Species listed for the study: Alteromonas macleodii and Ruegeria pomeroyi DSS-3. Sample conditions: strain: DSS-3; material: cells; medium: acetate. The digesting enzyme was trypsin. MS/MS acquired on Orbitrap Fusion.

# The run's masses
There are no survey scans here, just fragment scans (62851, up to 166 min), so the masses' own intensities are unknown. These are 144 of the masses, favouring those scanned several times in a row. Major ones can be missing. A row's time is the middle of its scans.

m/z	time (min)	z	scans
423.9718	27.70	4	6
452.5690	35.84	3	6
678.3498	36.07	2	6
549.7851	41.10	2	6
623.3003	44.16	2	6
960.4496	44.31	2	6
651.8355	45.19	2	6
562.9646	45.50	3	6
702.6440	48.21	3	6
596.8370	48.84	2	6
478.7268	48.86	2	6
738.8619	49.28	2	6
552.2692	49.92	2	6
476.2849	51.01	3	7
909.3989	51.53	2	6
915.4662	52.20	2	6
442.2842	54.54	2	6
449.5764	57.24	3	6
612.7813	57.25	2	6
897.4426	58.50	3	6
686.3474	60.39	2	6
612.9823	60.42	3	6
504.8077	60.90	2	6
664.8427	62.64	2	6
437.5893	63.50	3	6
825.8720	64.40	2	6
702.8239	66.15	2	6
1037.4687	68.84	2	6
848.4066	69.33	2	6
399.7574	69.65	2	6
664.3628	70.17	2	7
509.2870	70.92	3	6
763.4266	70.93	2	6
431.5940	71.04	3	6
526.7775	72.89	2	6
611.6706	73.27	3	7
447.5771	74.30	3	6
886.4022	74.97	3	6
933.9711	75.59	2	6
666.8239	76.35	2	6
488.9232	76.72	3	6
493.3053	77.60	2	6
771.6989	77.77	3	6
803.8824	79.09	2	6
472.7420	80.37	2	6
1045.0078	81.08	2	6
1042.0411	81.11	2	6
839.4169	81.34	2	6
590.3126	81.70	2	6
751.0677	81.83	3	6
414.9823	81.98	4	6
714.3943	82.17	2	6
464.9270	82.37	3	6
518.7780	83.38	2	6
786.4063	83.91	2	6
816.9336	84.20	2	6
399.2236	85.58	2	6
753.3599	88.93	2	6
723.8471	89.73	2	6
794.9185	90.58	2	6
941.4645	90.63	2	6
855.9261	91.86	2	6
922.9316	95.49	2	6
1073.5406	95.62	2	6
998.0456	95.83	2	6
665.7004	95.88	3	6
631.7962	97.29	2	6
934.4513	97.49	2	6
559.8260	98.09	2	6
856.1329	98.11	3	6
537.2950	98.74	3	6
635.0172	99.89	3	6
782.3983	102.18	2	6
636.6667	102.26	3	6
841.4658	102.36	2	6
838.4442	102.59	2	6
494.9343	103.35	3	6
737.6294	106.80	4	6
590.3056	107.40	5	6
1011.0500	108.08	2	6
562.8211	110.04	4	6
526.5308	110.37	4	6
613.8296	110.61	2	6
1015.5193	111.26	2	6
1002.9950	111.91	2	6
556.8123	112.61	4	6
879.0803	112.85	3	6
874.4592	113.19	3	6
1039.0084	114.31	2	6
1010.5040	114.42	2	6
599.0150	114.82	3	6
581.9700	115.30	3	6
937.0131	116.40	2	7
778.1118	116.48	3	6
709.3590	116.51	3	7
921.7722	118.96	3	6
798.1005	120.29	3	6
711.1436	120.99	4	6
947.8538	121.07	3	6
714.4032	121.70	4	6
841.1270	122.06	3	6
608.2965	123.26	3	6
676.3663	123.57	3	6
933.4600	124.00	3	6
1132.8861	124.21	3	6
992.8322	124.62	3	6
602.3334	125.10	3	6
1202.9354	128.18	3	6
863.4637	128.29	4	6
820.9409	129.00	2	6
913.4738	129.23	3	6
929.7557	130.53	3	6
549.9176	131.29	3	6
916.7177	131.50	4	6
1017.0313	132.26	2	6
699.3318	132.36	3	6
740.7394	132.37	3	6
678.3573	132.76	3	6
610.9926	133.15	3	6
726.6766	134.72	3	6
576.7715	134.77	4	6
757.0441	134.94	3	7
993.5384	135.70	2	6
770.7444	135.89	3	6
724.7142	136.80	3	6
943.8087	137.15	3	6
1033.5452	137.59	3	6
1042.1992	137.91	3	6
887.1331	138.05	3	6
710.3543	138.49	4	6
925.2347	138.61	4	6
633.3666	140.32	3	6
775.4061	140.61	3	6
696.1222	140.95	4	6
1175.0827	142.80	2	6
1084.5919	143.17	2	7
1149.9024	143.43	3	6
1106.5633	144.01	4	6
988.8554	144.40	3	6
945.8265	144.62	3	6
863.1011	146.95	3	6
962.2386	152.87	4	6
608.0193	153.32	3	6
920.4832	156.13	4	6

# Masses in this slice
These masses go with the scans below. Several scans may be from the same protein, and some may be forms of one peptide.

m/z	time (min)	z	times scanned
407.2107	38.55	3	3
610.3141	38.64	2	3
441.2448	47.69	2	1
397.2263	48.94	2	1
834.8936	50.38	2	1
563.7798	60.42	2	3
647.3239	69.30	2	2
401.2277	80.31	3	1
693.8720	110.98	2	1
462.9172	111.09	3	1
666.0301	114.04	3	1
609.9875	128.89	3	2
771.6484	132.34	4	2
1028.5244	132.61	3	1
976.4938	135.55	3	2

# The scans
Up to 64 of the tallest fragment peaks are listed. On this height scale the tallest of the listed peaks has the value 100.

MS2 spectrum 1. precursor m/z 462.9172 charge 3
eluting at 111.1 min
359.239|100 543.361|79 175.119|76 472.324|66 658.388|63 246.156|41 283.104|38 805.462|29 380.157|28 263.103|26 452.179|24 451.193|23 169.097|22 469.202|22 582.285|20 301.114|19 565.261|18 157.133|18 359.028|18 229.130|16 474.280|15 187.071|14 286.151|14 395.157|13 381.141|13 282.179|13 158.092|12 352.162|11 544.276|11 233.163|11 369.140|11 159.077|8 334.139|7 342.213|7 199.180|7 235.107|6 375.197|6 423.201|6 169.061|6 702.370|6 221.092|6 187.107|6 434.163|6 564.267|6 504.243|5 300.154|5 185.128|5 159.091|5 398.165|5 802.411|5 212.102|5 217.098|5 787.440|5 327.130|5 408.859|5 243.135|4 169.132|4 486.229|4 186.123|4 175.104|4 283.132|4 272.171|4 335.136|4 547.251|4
Match: EGNPALFDALIAR
P(correct): 99%
Assigned peaks:
359.239|100[y3] 543.361|79[y5] 175.119|76[y1] 472.324|66[y4] 658.388|63[y6] 246.156|41[y2] 283.104|38[b3-H2O] 805.462|29[y7] 380.157|28[b4-H2O] 263.103|26[int(FD)] 452.179|24[b5-NH3] 451.193|23[b5-H2O] 169.097|22[int(PA)] 469.202|22[b5] 582.285|20[b6] 301.114|19[b3] 565.261|18[b6-NH3] 157.133|18[int(AL-CO)] 359.028|18[unassigned] 229.130|16[y2-NH3] 474.280|15[unassigned] 187.071|14[b2] 286.151|14[unassigned] 395.157|13[unassigned] 381.141|13[b4-NH3] 282.179|13[int(PAL)] 158.092|12[y1-NH3] 352.162|11[unassigned] 544.276|11[int(PALFD)] 233.163|11[unassigned] 369.140|11[unassigned] 159.077|8[a2] 334.139|7[int(FDA)] 342.213|7[y3-NH3] 199.180|7[unassigned] 235.107|6[int(FD-CO)] 375.197|6[unassigned] 423.201|6[unassigned] 169.061|6[b2-H2O] 702.370|6[unassigned] 221.092|6[unassigned] 187.107|6[unassigned] 434.163|6[unassigned] 564.267|6[unassigned] 504.243|5[unassigned] 300.154|5[int(DAL)] 185.128|5[int(AL)] 159.091|5[unassigned] 398.165|5[b4] 802.411|5[unassigned] 212.102|5[int(NP)] 217.098|5[unassigned] 787.440|5[y7-H2O] 327.130|5[unassigned] 408.859|5[unassigned] 243.135|4[unassigned] 169.132|4[unassigned] 486.229|4[unassigned] 186.123|4[unassigned] 175.104|4[unassigned] 283.132|4[unassigned] 272.171|4[unassigned] 335.136|4[unassigned] 547.251|4[unassigned]

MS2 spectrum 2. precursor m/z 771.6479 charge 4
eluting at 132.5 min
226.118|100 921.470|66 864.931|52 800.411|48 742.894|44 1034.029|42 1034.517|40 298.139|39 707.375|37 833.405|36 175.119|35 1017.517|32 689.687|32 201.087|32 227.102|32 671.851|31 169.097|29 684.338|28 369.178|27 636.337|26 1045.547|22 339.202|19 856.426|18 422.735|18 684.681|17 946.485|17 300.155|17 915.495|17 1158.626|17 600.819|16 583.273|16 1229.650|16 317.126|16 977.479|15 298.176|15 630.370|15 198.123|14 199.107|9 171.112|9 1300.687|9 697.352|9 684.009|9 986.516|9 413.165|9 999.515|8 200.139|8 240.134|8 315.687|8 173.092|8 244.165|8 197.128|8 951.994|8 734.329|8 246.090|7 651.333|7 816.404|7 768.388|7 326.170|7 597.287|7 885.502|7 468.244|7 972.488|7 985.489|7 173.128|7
Match: VPTVYGTDLAPQLEDAAAAAGLDVDEAVRR
P(correct): 99%
Assigned peaks:
226.118|100[int(PQ)] 921.470|66[y18++] 864.931|52[y17++] 800.411|48[y16++] 742.894|44[y15++] 1034.029|42[y20++] 1034.517|40[unassigned] 298.139|39[unassigned] 707.375|37[y14++] 833.405|36[b8] 175.119|35[y1] 1017.517|32[b10] 689.687|32[y20+++] 201.087|32[int(EA)] 227.102|32[unassigned] 671.851|31[y13++] 169.097|29[int(AP)] 684.338|28[unassigned] 369.178|27[unassigned] 636.337|26[y12++] 1045.547|22[unassigned] 339.202|19[int(PQL)] 856.426|18[unassigned] 422.735|18[y7++] 684.681|17[unassigned] 946.485|17[b9] 300.155|17[int(DLA)] 915.495|17[unassigned] 1158.626|17[unassigned] 600.819|16[y11++] 583.273|16[int(PQLED)] 1229.650|16[unassigned] 317.126|16[unassigned] 977.479|15[unassigned] 298.176|15[b3] 630.370|15[y5] 198.123|14[int(PQ-CO)] 199.107|9[int(PT)] 171.112|9[int(GL)] 1300.687|9[unassigned] 697.352|9[y27++++] 684.009|9[unassigned] 986.516|9[unassigned] 413.165|9[unassigned] 999.515|8[b10-H2O] 200.139|8[unassigned] 240.134|8[unassigned] 315.687|8[y5++] 173.092|8[int(EA-CO)] 244.165|8[unassigned] 197.128|8[b2] 951.994|8[unassigned] 734.329|8[unassigned] 246.090|7[unassigned] 651.333|7[unassigned] 816.404|7[unassigned] 768.388|7[unassigned] 326.170|7[unassigned] 597.287|7[unassigned] 885.502|7[unassigned] 468.244|7[int(PQLE)] 972.488|7[unassigned] 985.489|7[y19++] 173.128|7[unassigned]

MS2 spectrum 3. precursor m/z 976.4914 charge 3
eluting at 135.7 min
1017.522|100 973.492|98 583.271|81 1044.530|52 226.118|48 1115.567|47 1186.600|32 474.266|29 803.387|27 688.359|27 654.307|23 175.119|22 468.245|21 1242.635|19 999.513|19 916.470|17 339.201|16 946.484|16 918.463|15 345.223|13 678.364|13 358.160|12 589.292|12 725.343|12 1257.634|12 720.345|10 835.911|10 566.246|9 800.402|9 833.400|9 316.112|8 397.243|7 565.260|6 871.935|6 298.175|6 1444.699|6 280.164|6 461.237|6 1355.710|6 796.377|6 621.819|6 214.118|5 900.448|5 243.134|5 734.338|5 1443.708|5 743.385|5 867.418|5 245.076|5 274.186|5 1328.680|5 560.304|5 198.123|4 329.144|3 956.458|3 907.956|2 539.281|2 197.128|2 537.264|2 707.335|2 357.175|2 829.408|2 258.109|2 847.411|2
Against scan 2, this peptide measures about 156.11 Da lighter. Shared peaks include that scan's b2, b3, b8, b9, b10 and y1. Shifted by that mass: that scan's y5 to 474.266 (y4 here).
Match: VPTVYGTDLAPQLEDAAAAAGLDVDEAVR
P(correct): 99%
Assigned peaks:
1017.522|100[b10] 973.492|98[y9] 583.271|81[int(PQLED)] 1044.530|52[y10] 226.118|48[int(PQ)] 1115.567|47[y11] 1186.600|32[y12] 474.266|29[y4] 803.387|27[y7] 688.359|27[y6] 654.307|23[int(PQLEDA)] 175.119|22[y1] 468.245|21[int(PQLE)] 1242.635|19[b12] 999.513|19[b10-H2O] 916.470|17[y8] 339.201|16[int(PQL)] 946.484|16[b9] 918.463|15[unassigned] 345.223|13[y3] 678.364|13[unassigned] 358.160|12[int(LED)] 589.292|12[y5] 725.343|12[unassigned] 1257.634|12[y13] 720.345|10[unassigned] 835.911|10[unassigned] 566.246|9[unassigned] 800.402|9[unassigned] 833.400|9[b8] 316.112|8[int(EDA)] 397.243|7[b4] 565.260|6[unassigned] 871.935|6[unassigned] 298.175|6[b3] 1444.699|6[y15 M+1] 280.164|6[b3-H2O] 461.237|6[int(PTVY)] 1355.710|6[b13] 796.377|6[unassigned] 621.819|6[unassigned] 214.118|5[int(AAA)] 900.448|5[unassigned] 243.134|5[int(LE)] 734.338|5[unassigned] 1443.708|5[y15] 743.385|5[unassigned] 867.418|5[unassigned] 245.076|5[int(ED)] 274.186|5[y2] 1328.680|5[y14] 560.304|5[b5] 198.123|4[int(PQ-CO)] 329.144|3[int(DAAA)] 956.458|3[y9-NH3] 907.956|2[unassigned] 539.281|2[unassigned] 197.128|2[b2] 537.264|2[unassigned] 707.335|2[unassigned] 357.175|2[int(AGLD)] 829.408|2[unassigned] 258.109|2[int(DAA)] 847.411|2[unassigned]

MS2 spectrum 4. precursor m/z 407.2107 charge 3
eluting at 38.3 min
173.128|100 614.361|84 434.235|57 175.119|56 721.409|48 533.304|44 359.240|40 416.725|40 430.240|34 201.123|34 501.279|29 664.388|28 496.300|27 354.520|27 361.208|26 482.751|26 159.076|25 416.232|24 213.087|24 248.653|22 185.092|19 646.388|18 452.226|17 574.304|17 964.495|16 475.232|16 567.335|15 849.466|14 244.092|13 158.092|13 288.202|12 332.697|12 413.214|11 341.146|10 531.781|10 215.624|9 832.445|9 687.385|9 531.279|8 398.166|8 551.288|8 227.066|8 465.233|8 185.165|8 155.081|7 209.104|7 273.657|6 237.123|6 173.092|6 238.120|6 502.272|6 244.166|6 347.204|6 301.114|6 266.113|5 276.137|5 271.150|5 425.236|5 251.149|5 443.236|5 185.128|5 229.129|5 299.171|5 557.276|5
Match: GTPDQGPAHALR
P(correct): 99%
Assigned peaks:
173.128|100[unassigned] 614.361|84[unassigned] 434.235|57[unassigned] 175.119|56[y1] 721.409|48[y7] 533.304|44[unassigned] 359.240|40[y3] 416.725|40[y8-NH3++] 430.240|34[unassigned] 201.123|34[unassigned] 501.279|29[unassigned] 664.388|28[y6] 496.300|27[y4] 354.520|27[y10+++] 361.208|26[y7++] 482.751|26[y9++] 159.076|25[b2] 416.232|24[unassigned] 213.087|24[unassigned] 248.653|22[y4++] 185.092|19[unassigned] 646.388|18[unassigned] 452.226|17[unassigned] 574.304|17[unassigned] 964.495|16[y9] 475.232|16[unassigned] 567.335|15[y5] 849.466|14[y8] 244.092|13[unassigned] 158.092|13[y1-NH3] 288.202|12[y2] 332.697|12[y6++] 413.214|11[unassigned] 341.146|10[int(PDQ)] 531.781|10[y10++ M+1] 215.624|9[unassigned] 832.445|9[y8-NH3] 687.385|9[unassigned] 531.279|8[y10++] 398.166|8[int(PDQG)] 551.288|8[unassigned] 227.066|8[unassigned] 465.233|8[unassigned] 185.165|8[unassigned] 155.081|7[unassigned] 209.104|7[unassigned] 273.657|6[unassigned] 237.123|6[unassigned] 173.092|6[unassigned] 238.120|6[b3-H2O] 502.272|6[unassigned] 244.166|6[unassigned] 347.204|6[unassigned] 301.114|6[int(DQG)] 266.113|5[unassigned] 276.137|5[unassigned] 271.150|5[unassigned] 425.236|5[y8++] 251.149|5[unassigned] 443.236|5[unassigned] 185.128|5[unassigned] 229.129|5[unassigned] 299.171|5[unassigned] 557.276|5[unassigned]
Probable second peptide in the scan: M[Oxidation]KQAVIVSTAR (3+), giving b2 at 276.137; y3 at 347.204; y4 at 434.235; b4 at 475.232; y5 at 533.304; b5 at 574.304; y6 at 646.388; b6 at 687.385

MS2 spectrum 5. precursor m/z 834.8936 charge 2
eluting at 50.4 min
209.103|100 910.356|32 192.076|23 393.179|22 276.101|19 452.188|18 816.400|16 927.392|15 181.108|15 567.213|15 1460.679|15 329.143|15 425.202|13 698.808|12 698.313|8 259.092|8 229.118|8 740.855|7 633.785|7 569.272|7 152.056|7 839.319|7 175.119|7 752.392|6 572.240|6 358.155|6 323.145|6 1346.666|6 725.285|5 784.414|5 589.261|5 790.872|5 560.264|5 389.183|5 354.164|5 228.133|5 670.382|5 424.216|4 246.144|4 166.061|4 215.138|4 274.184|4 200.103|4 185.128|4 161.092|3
Match: AHNEDGTGGAKVEEIAA
P(correct): 99%
Assigned peaks:
209.103|100[b2] 910.356|32[b10] 192.076|23[unassigned] 393.179|22[unassigned] 276.101|19[unassigned] 452.188|18[b4] 816.400|16[unassigned] 927.392|15[unassigned] 181.108|15[a2] 567.213|15[b5] 1460.679|15[y15] 329.143|15[unassigned] 425.202|13[unassigned] 698.808|12[b14++ M+1] 698.313|8[b14++] 259.092|8[int(EE)] 229.118|8[int(VE)] 740.855|7[unassigned] 633.785|7[b13++] 569.272|7[b12++] 152.056|7[unassigned] 839.319|7[b9] 175.119|7[unassigned] 752.392|6[unassigned] 572.240|6[unassigned] 358.155|6[unassigned] 323.145|6[b3] 1346.666|6[y14] 725.285|5[b7] 784.414|5[unassigned] 589.261|5[unassigned] 790.872|5[y16-NH3++] 560.264|5[b12-H2O++] 389.183|5[unassigned] 354.164|5[unassigned] 228.133|5[unassigned] 670.382|5[unassigned] 424.216|4[unassigned] 246.144|4[unassigned] 166.061|4[unassigned] 215.138|4[unassigned] 274.184|4[unassigned] 200.103|4[unassigned] 185.128|4[int(IA)] 161.092|3[y2]

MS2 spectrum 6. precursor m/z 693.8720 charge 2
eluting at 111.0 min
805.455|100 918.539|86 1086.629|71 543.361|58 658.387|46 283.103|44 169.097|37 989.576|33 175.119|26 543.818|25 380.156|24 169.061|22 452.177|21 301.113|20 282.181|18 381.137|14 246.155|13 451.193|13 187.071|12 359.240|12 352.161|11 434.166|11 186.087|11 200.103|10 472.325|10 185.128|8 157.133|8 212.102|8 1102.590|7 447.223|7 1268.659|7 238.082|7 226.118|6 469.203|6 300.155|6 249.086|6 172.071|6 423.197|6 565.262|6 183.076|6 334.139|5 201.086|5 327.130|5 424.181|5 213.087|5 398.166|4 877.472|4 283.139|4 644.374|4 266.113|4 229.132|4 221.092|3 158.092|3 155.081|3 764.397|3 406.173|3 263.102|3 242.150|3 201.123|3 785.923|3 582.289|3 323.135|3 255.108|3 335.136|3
The same neutral mass as scan 1, at another charge and at about the same time. Shared peaks include scan 1's b6, y1, y2, y3, y4, y5, y6 and y7.
Match: EGNPALFDALIAR
P(correct): 99%
Assigned peaks:
805.455|100[y7] 918.539|86[y8] 1086.629|71[y10] 543.361|58[y5] 658.387|46[y6] 283.103|44[b3-H2O] 169.097|37[int(PA)] 989.576|33[y9] 175.119|26[y1] 543.818|25[y10++] 380.156|24[b4-H2O] 169.061|22[b2-H2O] 452.177|21[b5-NH3] 301.113|20[b3] 282.181|18[int(PAL)] 381.137|14[b4-NH3] 246.155|13[y2] 451.193|13[b5-H2O] 187.071|12[b2] 359.240|12[y3] 352.161|11[unassigned] 434.166|11[unassigned] 186.087|11[unassigned] 200.103|10[unassigned] 472.325|10[y4] 185.128|8[int(AL)] 157.133|8[int(AL-CO)] 212.102|8[int(NP)] 1102.590|7[unassigned] 447.223|7[int(ALFD)] 1268.659|7[unassigned] 238.082|7[unassigned] 226.118|6[unassigned] 469.203|6[b5] 300.155|6[int(DAL)] 249.086|6[unassigned] 172.071|6[int(GN)] 423.197|6[unassigned] 565.262|6[b6-NH3] 183.076|6[unassigned] 334.139|5[int(FDA)] 201.086|5[unassigned] 327.130|5[unassigned] 424.181|5[unassigned] 213.087|5[unassigned] 398.166|4[b4] 877.472|4[unassigned] 283.139|4[int(NPA)] 644.374|4[unassigned] 266.113|4[unassigned] 229.132|4[y2-NH3] 221.092|3[unassigned] 158.092|3[y1-NH3] 155.081|3[unassigned] 764.397|3[unassigned] 406.173|3[unassigned] 263.102|3[int(FD)] 242.150|3[unassigned] 201.123|3[unassigned] 785.923|3[unassigned] 582.289|3[b6] 323.135|3[unassigned] 255.108|3[unassigned] 335.136|3[unassigned]

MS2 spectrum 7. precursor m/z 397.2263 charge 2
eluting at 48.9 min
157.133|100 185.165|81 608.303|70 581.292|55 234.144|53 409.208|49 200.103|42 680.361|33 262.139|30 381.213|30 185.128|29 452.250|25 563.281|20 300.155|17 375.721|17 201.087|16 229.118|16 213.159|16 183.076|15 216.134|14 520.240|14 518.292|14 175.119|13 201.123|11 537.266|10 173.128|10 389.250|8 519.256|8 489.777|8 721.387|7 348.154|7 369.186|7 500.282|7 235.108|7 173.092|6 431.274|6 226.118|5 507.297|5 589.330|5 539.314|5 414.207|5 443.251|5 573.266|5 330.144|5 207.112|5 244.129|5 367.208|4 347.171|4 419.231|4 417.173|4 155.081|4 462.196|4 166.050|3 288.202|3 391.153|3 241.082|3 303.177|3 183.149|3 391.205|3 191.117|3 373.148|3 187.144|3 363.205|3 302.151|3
Match: IVEAFSK
P(correct): 99%
Assigned peaks:
157.133|100[unassigned] 185.165|81[a2] 608.303|70[unassigned] 581.292|55[y5] 234.144|53[y2] 409.208|49[unassigned] 200.103|42[unassigned] 680.361|33[y6] 262.139|30[unassigned] 381.213|30[y3] 185.128|29[unassigned] 452.250|25[y4] 563.281|20[y5-H2O] 300.155|17[int(VEA)] 375.721|17[unassigned] 201.087|16[unassigned] 229.118|16[unassigned] 213.159|16[b2] 183.076|15[unassigned] 216.134|14[y2-H2O] 520.240|14[unassigned] 518.292|14[unassigned] 175.119|13[unassigned] 201.123|11[unassigned] 537.266|10[unassigned] 173.128|10[unassigned] 389.250|8[unassigned] 519.256|8[unassigned] 489.777|8[unassigned] 721.387|7[unassigned] 348.154|7[int(EAF)] 369.186|7[unassigned] 500.282|7[unassigned] 235.108|7[unassigned] 173.092|6[unassigned] 431.274|6[unassigned] 226.118|5[unassigned] 507.297|5[unassigned] 589.330|5[unassigned] 539.314|5[unassigned] 414.207|5[unassigned] 443.251|5[unassigned] 573.266|5[unassigned] 330.144|5[int(EAF-H2O)] 207.112|5[unassigned] 244.129|5[unassigned] 367.208|4[unassigned] 347.171|4[unassigned] 419.231|4[unassigned] 417.173|4[unassigned] 155.081|4[unassigned] 462.196|4[unassigned] 166.050|3[unassigned] 288.202|3[unassigned] 391.153|3[unassigned] 241.082|3[unassigned] 303.177|3[unassigned] 183.149|3[unassigned] 391.205|3[unassigned] 191.117|3[unassigned] 373.148|3[unassigned] 187.144|3[unassigned] 363.205|3[y3-H2O] 302.151|3[unassigned]
Probable second peptide in the scan: ALAQFDK (2+), giving b2 at 185.128; y2 at 262.139; y3 at 409.208; y4 at 537.266; y5 at 608.303; y6 at 721.387

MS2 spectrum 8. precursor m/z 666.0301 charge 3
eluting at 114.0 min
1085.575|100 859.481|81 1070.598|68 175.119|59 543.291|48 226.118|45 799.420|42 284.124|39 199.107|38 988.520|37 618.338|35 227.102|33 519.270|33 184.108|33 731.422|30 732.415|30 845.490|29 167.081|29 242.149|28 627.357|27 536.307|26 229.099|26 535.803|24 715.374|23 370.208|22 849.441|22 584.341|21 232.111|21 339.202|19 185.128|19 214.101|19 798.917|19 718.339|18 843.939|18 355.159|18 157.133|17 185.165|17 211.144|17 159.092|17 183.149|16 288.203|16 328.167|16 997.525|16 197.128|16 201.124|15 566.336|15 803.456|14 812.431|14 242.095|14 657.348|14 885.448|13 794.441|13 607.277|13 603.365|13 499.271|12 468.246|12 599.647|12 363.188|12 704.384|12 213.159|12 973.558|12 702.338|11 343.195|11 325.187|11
Match: LQQLTPMVPEGALVC[Carbamidomethyl]AIR
P(correct): 99%
Assigned peaks:
1085.575|100[y10] 859.481|81[y8] 1070.598|68[unassigned] 175.119|59[y1] 543.291|48[y10++] 226.118|45[unassigned] 799.420|42[unassigned] 284.124|39[int(PEG)] 199.107|38[unassigned] 988.520|37[y9] 618.338|35[y5] 227.102|33[unassigned] 519.270|33[y4] 184.108|33[unassigned] 731.422|30[y6] 732.415|30[unassigned] 845.490|29[unassigned] 167.081|29[unassigned] 242.149|28[b2] 627.357|27[unassigned] 536.307|26[unassigned] 229.099|26[unassigned] 535.803|24[unassigned] 715.374|23[unassigned] 370.208|22[b3] 849.441|22[unassigned] 584.341|21[b5] 232.111|21[unassigned] 339.202|19[unassigned] 185.128|19[unassigned] 214.101|19[unassigned] 798.917|19[unassigned] 718.339|18[unassigned] 843.939|18[unassigned] 355.159|18[int(PEGA)] 157.133|17[unassigned] 185.165|17[unassigned] 211.144|17[unassigned] 159.092|17[unassigned] 183.149|16[unassigned] 288.203|16[y2] 328.167|16[int(PMV)] 997.525|16[unassigned] 197.128|16[unassigned] 201.124|15[unassigned] 566.336|15[unassigned] 803.456|14[unassigned] 812.431|14[b7] 242.095|14[unassigned] 657.348|14[unassigned] 885.448|13[unassigned] 794.441|13[unassigned] 607.277|13[unassigned] 603.365|13[unassigned] 499.271|12[unassigned] 468.246|12[int(PEGAL)] 599.647|12[unassigned] 363.188|12[unassigned] 704.384|12[unassigned] 213.159|12[unassigned] 973.558|12[unassigned] 702.338|11[unassigned] 343.195|11[int(QLT)] 325.187|11[int(QLT-H2O)]

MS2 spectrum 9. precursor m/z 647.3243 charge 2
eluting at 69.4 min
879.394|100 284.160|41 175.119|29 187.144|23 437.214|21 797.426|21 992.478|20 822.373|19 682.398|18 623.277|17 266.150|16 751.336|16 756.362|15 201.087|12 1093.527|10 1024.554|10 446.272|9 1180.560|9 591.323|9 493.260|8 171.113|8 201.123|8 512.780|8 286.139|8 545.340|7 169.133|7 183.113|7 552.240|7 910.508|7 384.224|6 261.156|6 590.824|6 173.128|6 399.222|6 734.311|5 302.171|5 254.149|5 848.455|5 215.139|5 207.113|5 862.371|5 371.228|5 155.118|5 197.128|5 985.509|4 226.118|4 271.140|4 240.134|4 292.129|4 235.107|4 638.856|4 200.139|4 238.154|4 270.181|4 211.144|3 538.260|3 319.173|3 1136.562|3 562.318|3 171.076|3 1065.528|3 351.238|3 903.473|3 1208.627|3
Match: LSTIGAQADFDR
P(correct): 99%
Assigned peaks:
879.394|100[y8] 284.160|41[b3-H2O] 175.119|29[y1] 187.144|23[int(TI-CO)] 437.214|21[y3] 797.426|21[unassigned] 992.478|20[y9] 822.373|19[y7] 682.398|18[unassigned] 623.277|17[y5] 266.150|16[unassigned] 751.336|16[y6] 756.362|15[unassigned] 201.087|12[unassigned] 1093.527|10[y10] 1024.554|10[unassigned] 446.272|9[unassigned] 1180.560|9[y11] 591.323|9[unassigned] 493.260|8[unassigned] 171.113|8[unassigned] 201.123|8[b2] 512.780|8[unassigned] 286.139|8[unassigned] 545.340|7[unassigned] 169.133|7[unassigned] 183.113|7[b2-H2O] 552.240|7[y4] 910.508|7[unassigned] 384.224|6[unassigned] 261.156|6[unassigned] 590.824|6[unassigned] 173.128|6[a2] 399.222|6[unassigned] 734.311|5[y6-NH3] 302.171|5[b3] 254.149|5[unassigned] 848.455|5[unassigned] 215.139|5[int(TI)] 207.113|5[unassigned] 862.371|5[y8-NH3] 371.228|5[unassigned] 155.118|5[unassigned] 197.128|5[int(TI-H2O)] 985.509|4[unassigned] 226.118|4[unassigned] 271.140|4[int(AQA)] 240.134|4[unassigned] 292.129|4[unassigned] 235.107|4[unassigned] 638.856|4[unassigned] 200.139|4[unassigned] 238.154|4[unassigned] 270.181|4[unassigned] 211.144|3[unassigned] 538.260|3[y10-H2O++] 319.173|3[unassigned] 1136.562|3[unassigned] 562.318|3[unassigned] 171.076|3[unassigned] 1065.528|3[unassigned] 351.238|3[unassigned] 903.473|3[unassigned] 1208.627|3[unassigned]
Probable second peptide in the scan: LGVNIDHVATVR (2+), giving b2 at 171.113; b3 at 270.181; b4 at 384.224; y4 at 446.272; y5 at 545.340; y6 at 682.398; y7 at 797.426; y8 at 910.508; y9 at 1024.554

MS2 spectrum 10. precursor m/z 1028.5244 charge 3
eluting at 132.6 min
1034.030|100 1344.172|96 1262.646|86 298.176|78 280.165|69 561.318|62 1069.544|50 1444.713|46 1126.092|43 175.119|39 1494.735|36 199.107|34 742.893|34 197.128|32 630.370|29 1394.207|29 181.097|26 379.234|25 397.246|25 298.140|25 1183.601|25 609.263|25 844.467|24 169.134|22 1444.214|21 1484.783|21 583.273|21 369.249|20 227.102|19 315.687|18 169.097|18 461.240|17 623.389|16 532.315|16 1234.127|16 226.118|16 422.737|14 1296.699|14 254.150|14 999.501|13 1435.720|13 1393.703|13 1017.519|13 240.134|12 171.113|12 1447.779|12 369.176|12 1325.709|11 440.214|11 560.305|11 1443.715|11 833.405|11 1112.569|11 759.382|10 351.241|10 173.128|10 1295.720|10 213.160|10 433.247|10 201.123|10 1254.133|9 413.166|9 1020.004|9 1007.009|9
Same neutral mass as scan 2, at another charge and at about the same time. Recurring here: that scan's b8, b10, y1, y5, y5++, y7++, y15++ and y20++.
Match: VPTVYGTDLAPQLEDAAAAAGLDVDEAVRR
P(correct): 90%
Assigned peaks:
1034.030|100[y20++] 1344.172|96[y26++] 1262.646|86[y25++] 298.176|78[b3] 280.165|69[b3-H2O] 561.318|62[unassigned] 1069.544|50[y21++] 1444.713|46[y28++ M+1] 1126.092|43[y22++] 175.119|39[y1] 1494.735|36[unassigned] 199.107|34[int(PT)] 742.893|34[y15++] 197.128|32[b2] 630.370|29[y5] 1394.207|29[y27++ M+1] 181.097|26[int(PT-H2O)] 379.234|25[b4-H2O] 397.246|25[b4] 298.140|25[unassigned] 1183.601|25[y23++] 609.263|25[unassigned] 844.467|24[y7] 169.134|22[a2] 1444.214|21[y28++] 1484.783|21[b14] 583.273|21[int(PQLED)] 369.249|20[a4] 227.102|19[unassigned] 315.687|18[y5++] 169.097|18[int(AP)] 461.240|17[int(PTVY)] 623.389|16[unassigned] 532.315|16[a5] 1234.127|16[y24++] 226.118|16[int(PQ)] 422.737|14[y7++] 1296.699|14[unassigned] 254.150|14[unassigned] 999.501|13[b10-H2O] 1435.720|13[y28-NH3++] 1393.703|13[y27++] 1017.519|13[b10] 240.134|12[unassigned] 171.113|12[int(GL)] 1447.779|12[unassigned] 369.176|12[unassigned] 1325.709|11[unassigned] 440.214|11[unassigned] 560.305|11[b5] 1443.715|11[unassigned] 833.405|11[b8] 1112.569|11[y10-NH3] 759.382|10[unassigned] 351.241|10[unassigned] 173.128|10[int(TV-CO)] 1295.720|10[unassigned] 213.160|10[unassigned] 433.247|10[unassigned] 201.123|10[int(TV)] 1254.133|9[y25-NH3++] 413.166|9[unassigned] 1020.004|9[unassigned] 1007.009|9[unassigned]

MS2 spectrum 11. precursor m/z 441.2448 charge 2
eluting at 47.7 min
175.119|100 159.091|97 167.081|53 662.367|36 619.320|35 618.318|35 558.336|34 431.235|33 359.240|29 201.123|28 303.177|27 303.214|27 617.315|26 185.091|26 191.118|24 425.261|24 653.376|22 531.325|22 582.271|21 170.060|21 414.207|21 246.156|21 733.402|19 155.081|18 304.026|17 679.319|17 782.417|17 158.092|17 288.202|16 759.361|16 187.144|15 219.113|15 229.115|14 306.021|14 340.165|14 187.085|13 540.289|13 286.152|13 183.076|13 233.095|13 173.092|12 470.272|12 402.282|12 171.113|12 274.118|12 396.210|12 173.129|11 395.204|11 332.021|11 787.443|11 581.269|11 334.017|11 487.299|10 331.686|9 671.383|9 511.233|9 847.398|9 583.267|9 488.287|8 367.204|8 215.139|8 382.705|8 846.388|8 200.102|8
Match: VELDHIR
P(correct): 95%
Assigned peaks:
175.119|100[y1] 159.091|97[unassigned] 167.081|53[unassigned] 662.367|36[unassigned] 619.320|35[unassigned] 618.318|35[unassigned] 558.336|34[unassigned] 431.235|33[unassigned] 359.240|29[unassigned] 201.123|28[a2] 303.177|27[unassigned] 303.214|27[unassigned] 617.315|26[unassigned] 185.091|26[unassigned] 191.118|24[unassigned] 425.261|24[y3] 653.376|22[y5] 531.325|22[unassigned] 582.271|21[unassigned] 170.060|21[unassigned] 414.207|21[unassigned] 246.156|21[unassigned] 733.402|19[unassigned] 155.081|18[unassigned] 304.026|17[unassigned] 679.319|17[unassigned] 782.417|17[y6] 158.092|17[y1-NH3] 288.202|16[y2] 759.361|16[unassigned] 187.144|15[unassigned] 219.113|15[unassigned] 229.115|14[b2] 306.021|14[unassigned] 340.165|14[unassigned] 187.085|13[unassigned] 540.289|13[y4] 286.152|13[unassigned] 183.076|13[unassigned] 233.095|13[unassigned] 173.092|12[unassigned] 470.272|12[unassigned] 402.282|12[unassigned] 171.113|12[unassigned] 274.118|12[unassigned] 396.210|12[unassigned] 173.129|11[unassigned] 395.204|11[unassigned] 332.021|11[unassigned] 787.443|11[unassigned] 581.269|11[unassigned] 334.017|11[unassigned] 487.299|10[unassigned] 331.686|9[unassigned] 671.383|9[unassigned] 511.233|9[unassigned] 847.398|9[unassigned] 583.267|9[unassigned] 488.287|8[unassigned] 367.204|8[unassigned] 215.139|8[unassigned] 382.705|8[y6-H2O++] 846.388|8[unassigned] 200.102|8[unassigned]
Probable second peptide in the scan: FAMEVKR (2+), giving b2 at 219.113; y2 at 303.214; y3 at 402.282; y4 at 531.325; y5 at 662.367; y6 at 733.402

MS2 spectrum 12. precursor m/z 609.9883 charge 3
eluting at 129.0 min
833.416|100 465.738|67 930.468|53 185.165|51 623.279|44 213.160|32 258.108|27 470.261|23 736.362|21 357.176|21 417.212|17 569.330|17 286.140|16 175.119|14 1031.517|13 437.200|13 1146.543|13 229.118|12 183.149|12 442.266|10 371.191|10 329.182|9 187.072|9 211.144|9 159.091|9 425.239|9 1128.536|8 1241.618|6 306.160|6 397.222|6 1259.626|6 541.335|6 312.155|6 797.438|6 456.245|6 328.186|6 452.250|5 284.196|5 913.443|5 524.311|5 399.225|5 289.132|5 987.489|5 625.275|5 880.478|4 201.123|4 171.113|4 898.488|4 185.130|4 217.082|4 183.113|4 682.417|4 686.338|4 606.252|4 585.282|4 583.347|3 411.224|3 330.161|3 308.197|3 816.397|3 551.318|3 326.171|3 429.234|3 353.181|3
Match: VLAGEVLDTPPIWMMR
P(correct): 99%
Assigned peaks:
833.416|100[y6] 465.738|67[y7++] 930.468|53[y7] 185.165|51[a2] 623.279|44[y4] 213.160|32[b2] 258.108|27[int(AGE)] 470.261|23[b5] 736.362|21[y5] 357.176|21[int(AGEV)] 417.212|17[y6++] 569.330|17[b6] 286.140|16[int(GEV)] 175.119|14[y1] 1031.517|13[y8] 437.200|13[y3] 1146.543|13[y9] 229.118|12[int(EV)] 183.149|12[int(PI-CO)] 442.266|10[a5] 371.191|10[int(LAGE)] 329.182|9[unassigned] 187.072|9[int(GE)] 211.144|9[int(PI)] 159.091|9[immonium W] 425.239|9[unassigned] 1128.536|8[y9-H2O] 1241.618|6[y10-H2O] 306.160|6[y2] 397.222|6[int(PIW)] 1259.626|6[y10] 541.335|6[a6] 312.155|6[unassigned] 797.438|6[b8] 456.245|6[unassigned] 328.186|6[int(VLD)] 452.250|5[b5-H2O] 284.196|5[b3] 913.443|5[y7-NH3] 524.311|5[unassigned] 399.225|5[int(GEVL)] 289.132|5[y2-NH3] 987.489|5[unassigned] 625.275|5[unassigned] 880.478|4[b9-H2O] 201.123|4[int(EV-CO)] 171.113|4[unassigned] 898.488|4[b9] 185.130|4[int(LA)] 217.082|4[int(DT)] 183.113|4[unassigned] 682.417|4[b7] 686.338|4[unassigned] 606.252|4[y4-NH3] 585.282|4[unassigned] 583.347|3[unassigned] 411.224|3[unassigned] 330.161|3[unassigned] 308.197|3[int(PPI)] 816.397|3[y6-NH3] 551.318|3[b6-H2O] 326.171|3[unassigned] 429.234|3[int(VLDT)] 353.181|3[unassigned]

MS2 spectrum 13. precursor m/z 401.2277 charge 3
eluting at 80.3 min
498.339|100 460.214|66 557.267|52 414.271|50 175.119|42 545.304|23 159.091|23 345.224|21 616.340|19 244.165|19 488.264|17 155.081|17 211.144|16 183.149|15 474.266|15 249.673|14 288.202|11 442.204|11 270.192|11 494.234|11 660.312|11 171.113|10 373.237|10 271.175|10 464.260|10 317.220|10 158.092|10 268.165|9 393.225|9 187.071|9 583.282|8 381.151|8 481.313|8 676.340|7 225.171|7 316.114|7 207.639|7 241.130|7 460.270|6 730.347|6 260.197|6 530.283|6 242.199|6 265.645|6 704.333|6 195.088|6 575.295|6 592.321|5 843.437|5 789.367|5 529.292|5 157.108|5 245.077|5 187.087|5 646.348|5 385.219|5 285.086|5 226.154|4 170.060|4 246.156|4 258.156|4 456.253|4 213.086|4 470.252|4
Match: TRSDPFPLIR
P(correct): 99%
Assigned peaks:
498.339|100[y4] 460.214|66[b4] 557.267|52[b5] 414.271|50[unassigned] 175.119|42[y1] 545.304|23[unassigned] 159.091|23[unassigned] 345.224|21[unassigned] 616.340|19[unassigned] 244.165|19[unassigned] 488.264|17[unassigned] 155.081|17[unassigned] 211.144|16[int(PL)] 183.149|15[int(PL-CO)] 474.266|15[unassigned] 249.673|14[y4++] 288.202|11[y2] 442.204|11[b4-H2O] 270.192|11[unassigned] 494.234|11[unassigned] 660.312|11[unassigned] 171.113|10[unassigned] 373.237|10[unassigned] 271.175|10[y2-NH3] 464.260|10[unassigned] 317.220|10[unassigned] 158.092|10[y1-NH3] 268.165|9[unassigned] 393.225|9[unassigned] 187.071|9[unassigned] 583.282|8[unassigned] 381.151|8[unassigned] 481.313|8[y4-NH3] 676.340|7[a6] 225.171|7[unassigned] 316.114|7[unassigned] 207.639|7[unassigned] 241.130|7[b2-NH3] 460.270|6[unassigned] 730.347|6[unassigned] 260.197|6[unassigned] 530.283|6[unassigned] 242.199|6[unassigned] 265.645|6[unassigned] 704.333|6[b6] 195.088|6[unassigned] 575.295|6[unassigned] 592.321|5[unassigned] 843.437|5[unassigned] 789.367|5[unassigned] 529.292|5[unassigned] 157.108|5[y1-H2O] 245.077|5[unassigned] 187.087|5[unassigned] 646.348|5[unassigned] 385.219|5[unassigned] 285.086|5[unassigned] 226.154|4[unassigned] 170.060|4[unassigned] 246.156|4[unassigned] 258.156|4[b2] 456.253|4[unassigned] 213.086|4[int(DP)] 470.252|4[unassigned]
Probable second peptide in the scan: RLMSWDPGLK (3+), giving y2 at 260.197; b2 at 270.192; y3 at 317.220; y4 at 414.271; b4 at 488.264; b6 at 789.367

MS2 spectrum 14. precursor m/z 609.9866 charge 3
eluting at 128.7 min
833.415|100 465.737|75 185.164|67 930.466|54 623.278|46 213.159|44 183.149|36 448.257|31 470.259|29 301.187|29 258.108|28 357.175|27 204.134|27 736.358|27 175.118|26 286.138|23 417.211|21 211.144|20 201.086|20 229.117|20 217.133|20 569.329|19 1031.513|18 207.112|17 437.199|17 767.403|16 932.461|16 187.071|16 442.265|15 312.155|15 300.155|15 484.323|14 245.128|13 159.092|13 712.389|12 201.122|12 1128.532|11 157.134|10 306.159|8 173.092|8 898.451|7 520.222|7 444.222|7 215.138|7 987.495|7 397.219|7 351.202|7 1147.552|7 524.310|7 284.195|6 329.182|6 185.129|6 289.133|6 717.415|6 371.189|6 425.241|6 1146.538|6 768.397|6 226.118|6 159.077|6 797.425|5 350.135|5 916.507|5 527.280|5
The same precursor as scan 12 and at about the same time. The peaks in common include scan 12's y4, y5, y6, y6++, y7, y7++, y8 and y9.
Match: VLAGEVLDTPPIWMMR
P(correct): 99%
Assigned peaks:
833.415|100[y6] 465.737|75[y7++] 185.164|67[a2] 930.466|54[y7] 623.278|46[y4] 213.159|44[b2] 183.149|36[int(PI-CO)] 448.257|31[unassigned] 470.259|29[b5] 301.187|29[unassigned] 258.108|28[int(AGE)] 357.175|27[int(AGEV)] 204.134|27[unassigned] 736.358|27[y5] 175.118|26[y1] 286.138|23[int(GEV)] 417.211|21[y6++] 211.144|20[int(PI)] 201.086|20[unassigned] 229.117|20[int(EV)] 217.133|20[unassigned] 569.329|19[b6] 1031.513|18[y8] 207.112|17[unassigned] 437.199|17[y3] 767.403|16[unassigned] 932.461|16[unassigned] 187.071|16[int(GE)] 442.265|15[a5] 312.155|15[unassigned] 300.155|15[unassigned] 484.323|14[unassigned] 245.128|13[unassigned] 159.092|13[immonium W] 712.389|12[unassigned] 201.122|12[int(EV-CO)] 1128.532|11[y9-H2O] 157.134|10[int(LA-CO)] 306.159|8[y2] 173.092|8[unassigned] 898.451|7[unassigned] 520.222|7[unassigned] 444.222|7[unassigned] 215.138|7[unassigned] 987.495|7[unassigned] 397.219|7[unassigned] 351.202|7[unassigned] 1147.552|7[y9 M+1] 524.310|7[unassigned] 284.195|6[b3] 329.182|6[unassigned] 185.129|6[int(LA)] 289.133|6[y2-NH3] 717.415|6[unassigned] 371.189|6[int(LAGE)] 425.241|6[unassigned] 1146.538|6[y9] 768.397|6[unassigned] 226.118|6[unassigned] 159.077|6[int(GE-CO)] 797.425|5[unassigned] 350.135|5[unassigned] 916.507|5[unassigned] 527.280|5[unassigned]

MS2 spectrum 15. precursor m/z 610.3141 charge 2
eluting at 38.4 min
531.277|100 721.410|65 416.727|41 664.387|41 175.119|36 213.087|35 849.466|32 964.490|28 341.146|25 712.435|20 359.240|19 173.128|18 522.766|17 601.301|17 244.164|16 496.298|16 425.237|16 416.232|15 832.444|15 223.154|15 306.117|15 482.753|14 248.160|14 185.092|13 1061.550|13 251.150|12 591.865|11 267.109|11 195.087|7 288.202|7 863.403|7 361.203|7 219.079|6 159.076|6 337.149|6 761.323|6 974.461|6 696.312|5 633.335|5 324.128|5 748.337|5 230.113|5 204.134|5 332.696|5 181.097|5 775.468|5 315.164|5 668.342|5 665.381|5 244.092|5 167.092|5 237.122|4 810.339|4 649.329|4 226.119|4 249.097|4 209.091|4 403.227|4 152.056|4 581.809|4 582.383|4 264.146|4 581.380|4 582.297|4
Same neutral mass as scan 4, in a different charge state and at about the same time. Recurring here: scan 4's y6, y6++, y7, y8, y8++, y9, y9++ and y10++.
Match: GTPDQGPAHALR
P(correct): 99%
Assigned peaks:
531.277|100[y10++] 721.410|65[y7] 416.727|41[y8-NH3++] 664.387|41[y6] 175.119|36[y1] 213.087|35[int(PD)] 849.466|32[y8] 964.490|28[y9] 341.146|25[int(PDQ)] 712.435|20[unassigned] 359.240|19[y3] 173.128|18[unassigned] 522.766|17[y10-NH3++] 601.301|17[precursor-H2O++] 244.164|16[unassigned] 496.298|16[y4] 425.237|16[y8++] 416.232|15[unassigned] 832.444|15[y8-NH3] 223.154|15[unassigned] 306.117|15[unassigned] 482.753|14[y9++] 248.160|14[unassigned] 185.092|13[int(PD-CO)] 1061.550|13[y10] 251.150|12[unassigned] 591.865|11[unassigned] 267.109|11[unassigned] 195.087|7[unassigned] 288.202|7[y2] 863.403|7[unassigned] 361.203|7[unassigned] 219.079|6[unassigned] 159.076|6[b2] 337.149|6[unassigned] 761.323|6[unassigned] 974.461|6[unassigned] 696.312|5[unassigned] 633.335|5[unassigned] 324.128|5[unassigned] 748.337|5[unassigned] 230.113|5[unassigned] 204.134|5[unassigned] 332.696|5[y6++] 181.097|5[unassigned] 775.468|5[unassigned] 315.164|5[unassigned] 668.342|5[unassigned] 665.381|5[unassigned] 244.092|5[int(DQ)] 167.092|5[unassigned] 237.122|4[unassigned] 810.339|4[unassigned] 649.329|4[unassigned] 226.119|4[int(GPA)] 249.097|4[unassigned] 209.091|4[unassigned] 403.227|4[unassigned] 152.056|4[unassigned] 581.809|4[unassigned] 582.383|4[unassigned] 264.146|4[unassigned] 581.380|4[unassigned] 582.297|4[unassigned]

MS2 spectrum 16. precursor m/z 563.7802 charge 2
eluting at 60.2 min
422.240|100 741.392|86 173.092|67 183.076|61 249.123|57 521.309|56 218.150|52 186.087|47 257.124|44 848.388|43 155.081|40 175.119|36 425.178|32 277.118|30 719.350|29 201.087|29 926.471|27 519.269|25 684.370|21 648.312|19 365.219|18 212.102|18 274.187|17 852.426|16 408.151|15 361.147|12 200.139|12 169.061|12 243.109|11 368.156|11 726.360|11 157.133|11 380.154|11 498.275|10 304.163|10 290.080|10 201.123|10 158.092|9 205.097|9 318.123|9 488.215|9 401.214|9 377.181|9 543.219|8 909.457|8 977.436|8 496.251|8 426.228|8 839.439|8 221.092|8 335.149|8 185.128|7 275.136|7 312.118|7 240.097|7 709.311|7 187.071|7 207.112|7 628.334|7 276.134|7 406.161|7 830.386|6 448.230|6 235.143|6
Match: EAGQGYVGFAK
P(correct): 99%
Assigned peaks:
422.240|100[y4] 741.392|86[y7] 173.092|67[a2] 183.076|61[b2-H2O] 249.123|57[unassigned] 521.309|56[y5] 218.150|52[y2] 186.087|47[int(GQ)] 257.124|44[int(AGQ)] 848.388|43[unassigned] 155.081|40[unassigned] 175.119|36[unassigned] 425.178|32[b5-H2O] 277.118|30[unassigned] 719.350|29[unassigned] 201.087|29[b2] 926.471|27[y9] 519.269|25[unassigned] 684.370|21[y6] 648.312|19[unassigned] 365.219|18[y3] 212.102|18[unassigned] 274.187|17[unassigned] 852.426|16[y8-NH3] 408.151|15[unassigned] 361.147|12[unassigned] 200.139|12[y2-H2O] 169.061|12[unassigned] 243.109|11[int(GQG)] 368.156|11[b4-H2O] 726.360|11[unassigned] 157.133|11[unassigned] 380.154|11[unassigned] 498.275|10[unassigned] 304.163|10[int(VGF)] 290.080|10[unassigned] 201.123|10[y2-NH3] 158.092|9[int(GQ-CO)] 205.097|9[int(GF)] 318.123|9[unassigned] 488.215|9[unassigned] 401.214|9[unassigned] 377.181|9[int(GYVG)] 543.219|8[unassigned] 909.457|8[unassigned] 977.436|8[unassigned] 496.251|8[unassigned] 426.228|8[unassigned] 839.439|8[unassigned] 221.092|8[int(GY)] 335.149|8[unassigned] 185.128|7[unassigned] 275.136|7[unassigned] 312.118|7[unassigned] 240.097|7[b3-H2O] 709.311|7[unassigned] 187.071|7[unassigned] 207.112|7[unassigned] 628.334|7[unassigned] 276.134|7[int(GFA)] 406.161|7[unassigned] 830.386|6[unassigned] 448.230|6[unassigned] 235.143|6[unassigned]

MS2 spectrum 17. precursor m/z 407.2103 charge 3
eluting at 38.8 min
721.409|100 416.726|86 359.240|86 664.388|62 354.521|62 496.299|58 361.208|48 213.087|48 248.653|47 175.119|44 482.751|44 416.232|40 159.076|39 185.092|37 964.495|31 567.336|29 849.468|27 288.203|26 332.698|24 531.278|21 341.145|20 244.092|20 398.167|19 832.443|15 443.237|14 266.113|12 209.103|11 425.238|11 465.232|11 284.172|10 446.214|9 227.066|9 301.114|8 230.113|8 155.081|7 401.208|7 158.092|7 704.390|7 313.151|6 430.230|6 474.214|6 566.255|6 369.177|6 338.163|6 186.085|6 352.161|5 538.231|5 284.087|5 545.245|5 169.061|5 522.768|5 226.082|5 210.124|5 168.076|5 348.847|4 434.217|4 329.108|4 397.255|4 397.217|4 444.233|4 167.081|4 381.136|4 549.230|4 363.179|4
The same precursor as scan 4. Recurring here: scan 4's y7, y7++, y8, y8++, y9, y9++, y10++ and y10+++.
Match: GTPDQGPAHALR
P(correct): 99%
Assigned peaks:
721.409|100[y7] 416.726|86[y8-NH3++] 359.240|86[y3] 664.388|62[y6] 354.521|62[y10+++] 496.299|58[y4] 361.208|48[y7++] 213.087|48[int(PD)] 248.653|47[y4++] 175.119|44[y1] 482.751|44[y9++] 416.232|40[unassigned] 159.076|39[b2] 185.092|37[int(PD-CO)] 964.495|31[y9] 567.336|29[y5] 849.468|27[y8] 288.203|26[y2] 332.698|24[y6++] 531.278|21[y10++] 341.145|20[int(PDQ)] 244.092|20[int(DQ)] 398.167|19[int(PDQG)] 832.443|15[y8-NH3] 443.237|14[unassigned] 266.113|12[unassigned] 209.103|11[int(AH)] 425.238|11[y8++] 465.232|11[unassigned] 284.172|10[y5++] 446.214|9[unassigned] 227.066|9[unassigned] 301.114|8[int(DQG)] 230.113|8[unassigned] 155.081|7[int(GP)] 401.208|7[precursor-H2O+++] 158.092|7[y1-NH3] 704.390|7[y7-NH3] 313.151|6[unassigned] 430.230|6[unassigned] 474.214|6[unassigned] 566.255|6[int(PDQGPA)] 369.177|6[unassigned] 338.163|6[unassigned] 186.085|6[int(QG)] 352.161|5[unassigned] 538.231|5[b6-H2O] 284.087|5[unassigned] 545.245|5[unassigned] 169.061|5[unassigned] 522.768|5[y10-NH3++] 226.082|5[unassigned] 210.124|5[unassigned] 168.076|5[unassigned] 348.847|4[unassigned] 434.217|4[unassigned] 329.108|4[unassigned] 397.255|4[unassigned] 397.217|4[unassigned] 444.233|4[unassigned] 167.081|4[unassigned] 381.136|4[unassigned] 549.230|4[unassigned] 363.179|4[int(GPAH)]

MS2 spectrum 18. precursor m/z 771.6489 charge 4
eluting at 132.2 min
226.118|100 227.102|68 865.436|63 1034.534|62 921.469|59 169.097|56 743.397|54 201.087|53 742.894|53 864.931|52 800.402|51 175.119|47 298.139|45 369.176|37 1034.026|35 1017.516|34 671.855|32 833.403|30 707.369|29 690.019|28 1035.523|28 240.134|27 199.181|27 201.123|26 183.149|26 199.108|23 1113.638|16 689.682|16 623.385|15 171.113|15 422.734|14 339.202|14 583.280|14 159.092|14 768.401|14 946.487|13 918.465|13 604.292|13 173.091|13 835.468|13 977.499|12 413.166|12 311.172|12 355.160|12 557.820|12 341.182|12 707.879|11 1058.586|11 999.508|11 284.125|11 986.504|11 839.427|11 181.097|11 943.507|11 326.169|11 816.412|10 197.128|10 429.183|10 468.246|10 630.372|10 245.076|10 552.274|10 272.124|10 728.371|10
Same precursor as scan 2 and at about the same time. The peaks in common include that scan's y13++, y14++, y15++, y16++, y17++, y18++, y20++ and y20+++.
Match: VPTVYGTDLAPQLEDAAAAAGLDVDEAVRR
P(correct): 90%
Assigned peaks:
226.118|100[unassigned] 227.102|68[unassigned] 865.436|63[y17++ M+1] 1034.534|62[y20++ M+1] 921.469|59[y18++] 169.097|56[unassigned] 743.397|54[y15++ M+1] 201.087|53[unassigned] 742.894|53[y15++] 864.931|52[y17++] 800.402|51[y16++] 175.119|47[y1] 298.139|45[unassigned] 369.176|37[unassigned] 1034.026|35[y20++] 1017.516|34[b10] 671.855|32[y13++] 833.403|30[b8] 707.369|29[y14++] 690.019|28[y20+++ M+1] 1035.523|28[unassigned] 240.134|27[unassigned] 199.181|27[unassigned] 201.123|26[unassigned] 183.149|26[unassigned] 199.108|23[unassigned] 1113.638|16[unassigned] 689.682|16[y20+++] 623.385|15[unassigned] 171.113|15[unassigned] 422.734|14[y7++] 339.202|14[int(PQL)] 583.280|14[unassigned] 159.092|14[unassigned] 768.401|14[unassigned] 946.487|13[b9] 918.465|13[unassigned] 604.292|13[unassigned] 173.091|13[unassigned] 835.468|13[unassigned] 977.499|12[unassigned] 413.166|12[unassigned] 311.172|12[unassigned] 355.160|12[unassigned] 557.820|12[unassigned] 341.182|12[unassigned] 707.879|11[unassigned] 1058.586|11[unassigned] 999.508|11[b10-H2O] 284.125|11[unassigned] 986.504|11[unassigned] 839.427|11[unassigned] 181.097|11[unassigned] 943.507|11[unassigned] 326.169|11[unassigned] 816.412|10[unassigned] 197.128|10[b2] 429.183|10[unassigned] 468.246|10[int(PQLE)] 630.372|10[y5] 245.076|10[unassigned] 552.274|10[unassigned] 272.124|10[unassigned] 728.371|10[y6-NH3]

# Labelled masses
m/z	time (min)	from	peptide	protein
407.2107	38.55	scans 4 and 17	GTPDQGPAHALR	hemE
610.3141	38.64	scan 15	GTPDQGPAHALR	hemE
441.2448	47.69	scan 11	VELDHIR	Allophanate hydrolase family protein (Q5LMA2)
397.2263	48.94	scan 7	IVEAFSK	hemE
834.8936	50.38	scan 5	AHNEDGTGGAKVEEIAA	Allophanate hydrolase family protein (Q5LMA2)
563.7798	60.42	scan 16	EAGQGYVGFAK	hemE
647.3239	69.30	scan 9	LSTIGAQADFDR	hemE
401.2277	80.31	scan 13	TRSDPFPLIR	Allophanate hydrolase family protein (Q5LMA2)
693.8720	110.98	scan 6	EGNPALFDALIAR	hemE
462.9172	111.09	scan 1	EGNPALFDALIAR	hemE
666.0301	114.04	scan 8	LQQLTPMVPEGALVC[Carbamidomethyl]AIR	Allophanate hydrolase family protein (Q5LMA2)
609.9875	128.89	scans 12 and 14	VLAGEVLDTPPIWMMR	hemE
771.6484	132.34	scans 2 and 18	VPTVYGTDLAPQLEDAAAAAGLDVDEAVRR	Allophanate hydrolase family protein (Q5LMA2)
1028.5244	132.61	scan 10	VPTVYGTDLAPQLEDAAAAAGLDVDEAVRR	Allophanate hydrolase family protein (Q5LMA2)
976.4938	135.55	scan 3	VPTVYGTDLAPQLEDAAAAAGLDVDEAVR	Allophanate hydrolase family protein (Q5LMA2)

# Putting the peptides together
- Scans 1, 4, 6, 7, 9, 12, 14, 15, 16 and 17: 6 peptides of Uroporphyrinogen decarboxylase (hemE, Q5LMB5). These scans cover residues 10-25, 97-108, 158-182, 247-257 and 308-314 of its 344 residues.
- Scans 2, 3, 5, 8, 10, 11, 13 and 18: 6 peptides of Allophanate hydrolase family protein (SPO3661, Q5LMA2). These scans cover residues 2-11, 100-129, 161-178 and 226-249 of its 249 residues.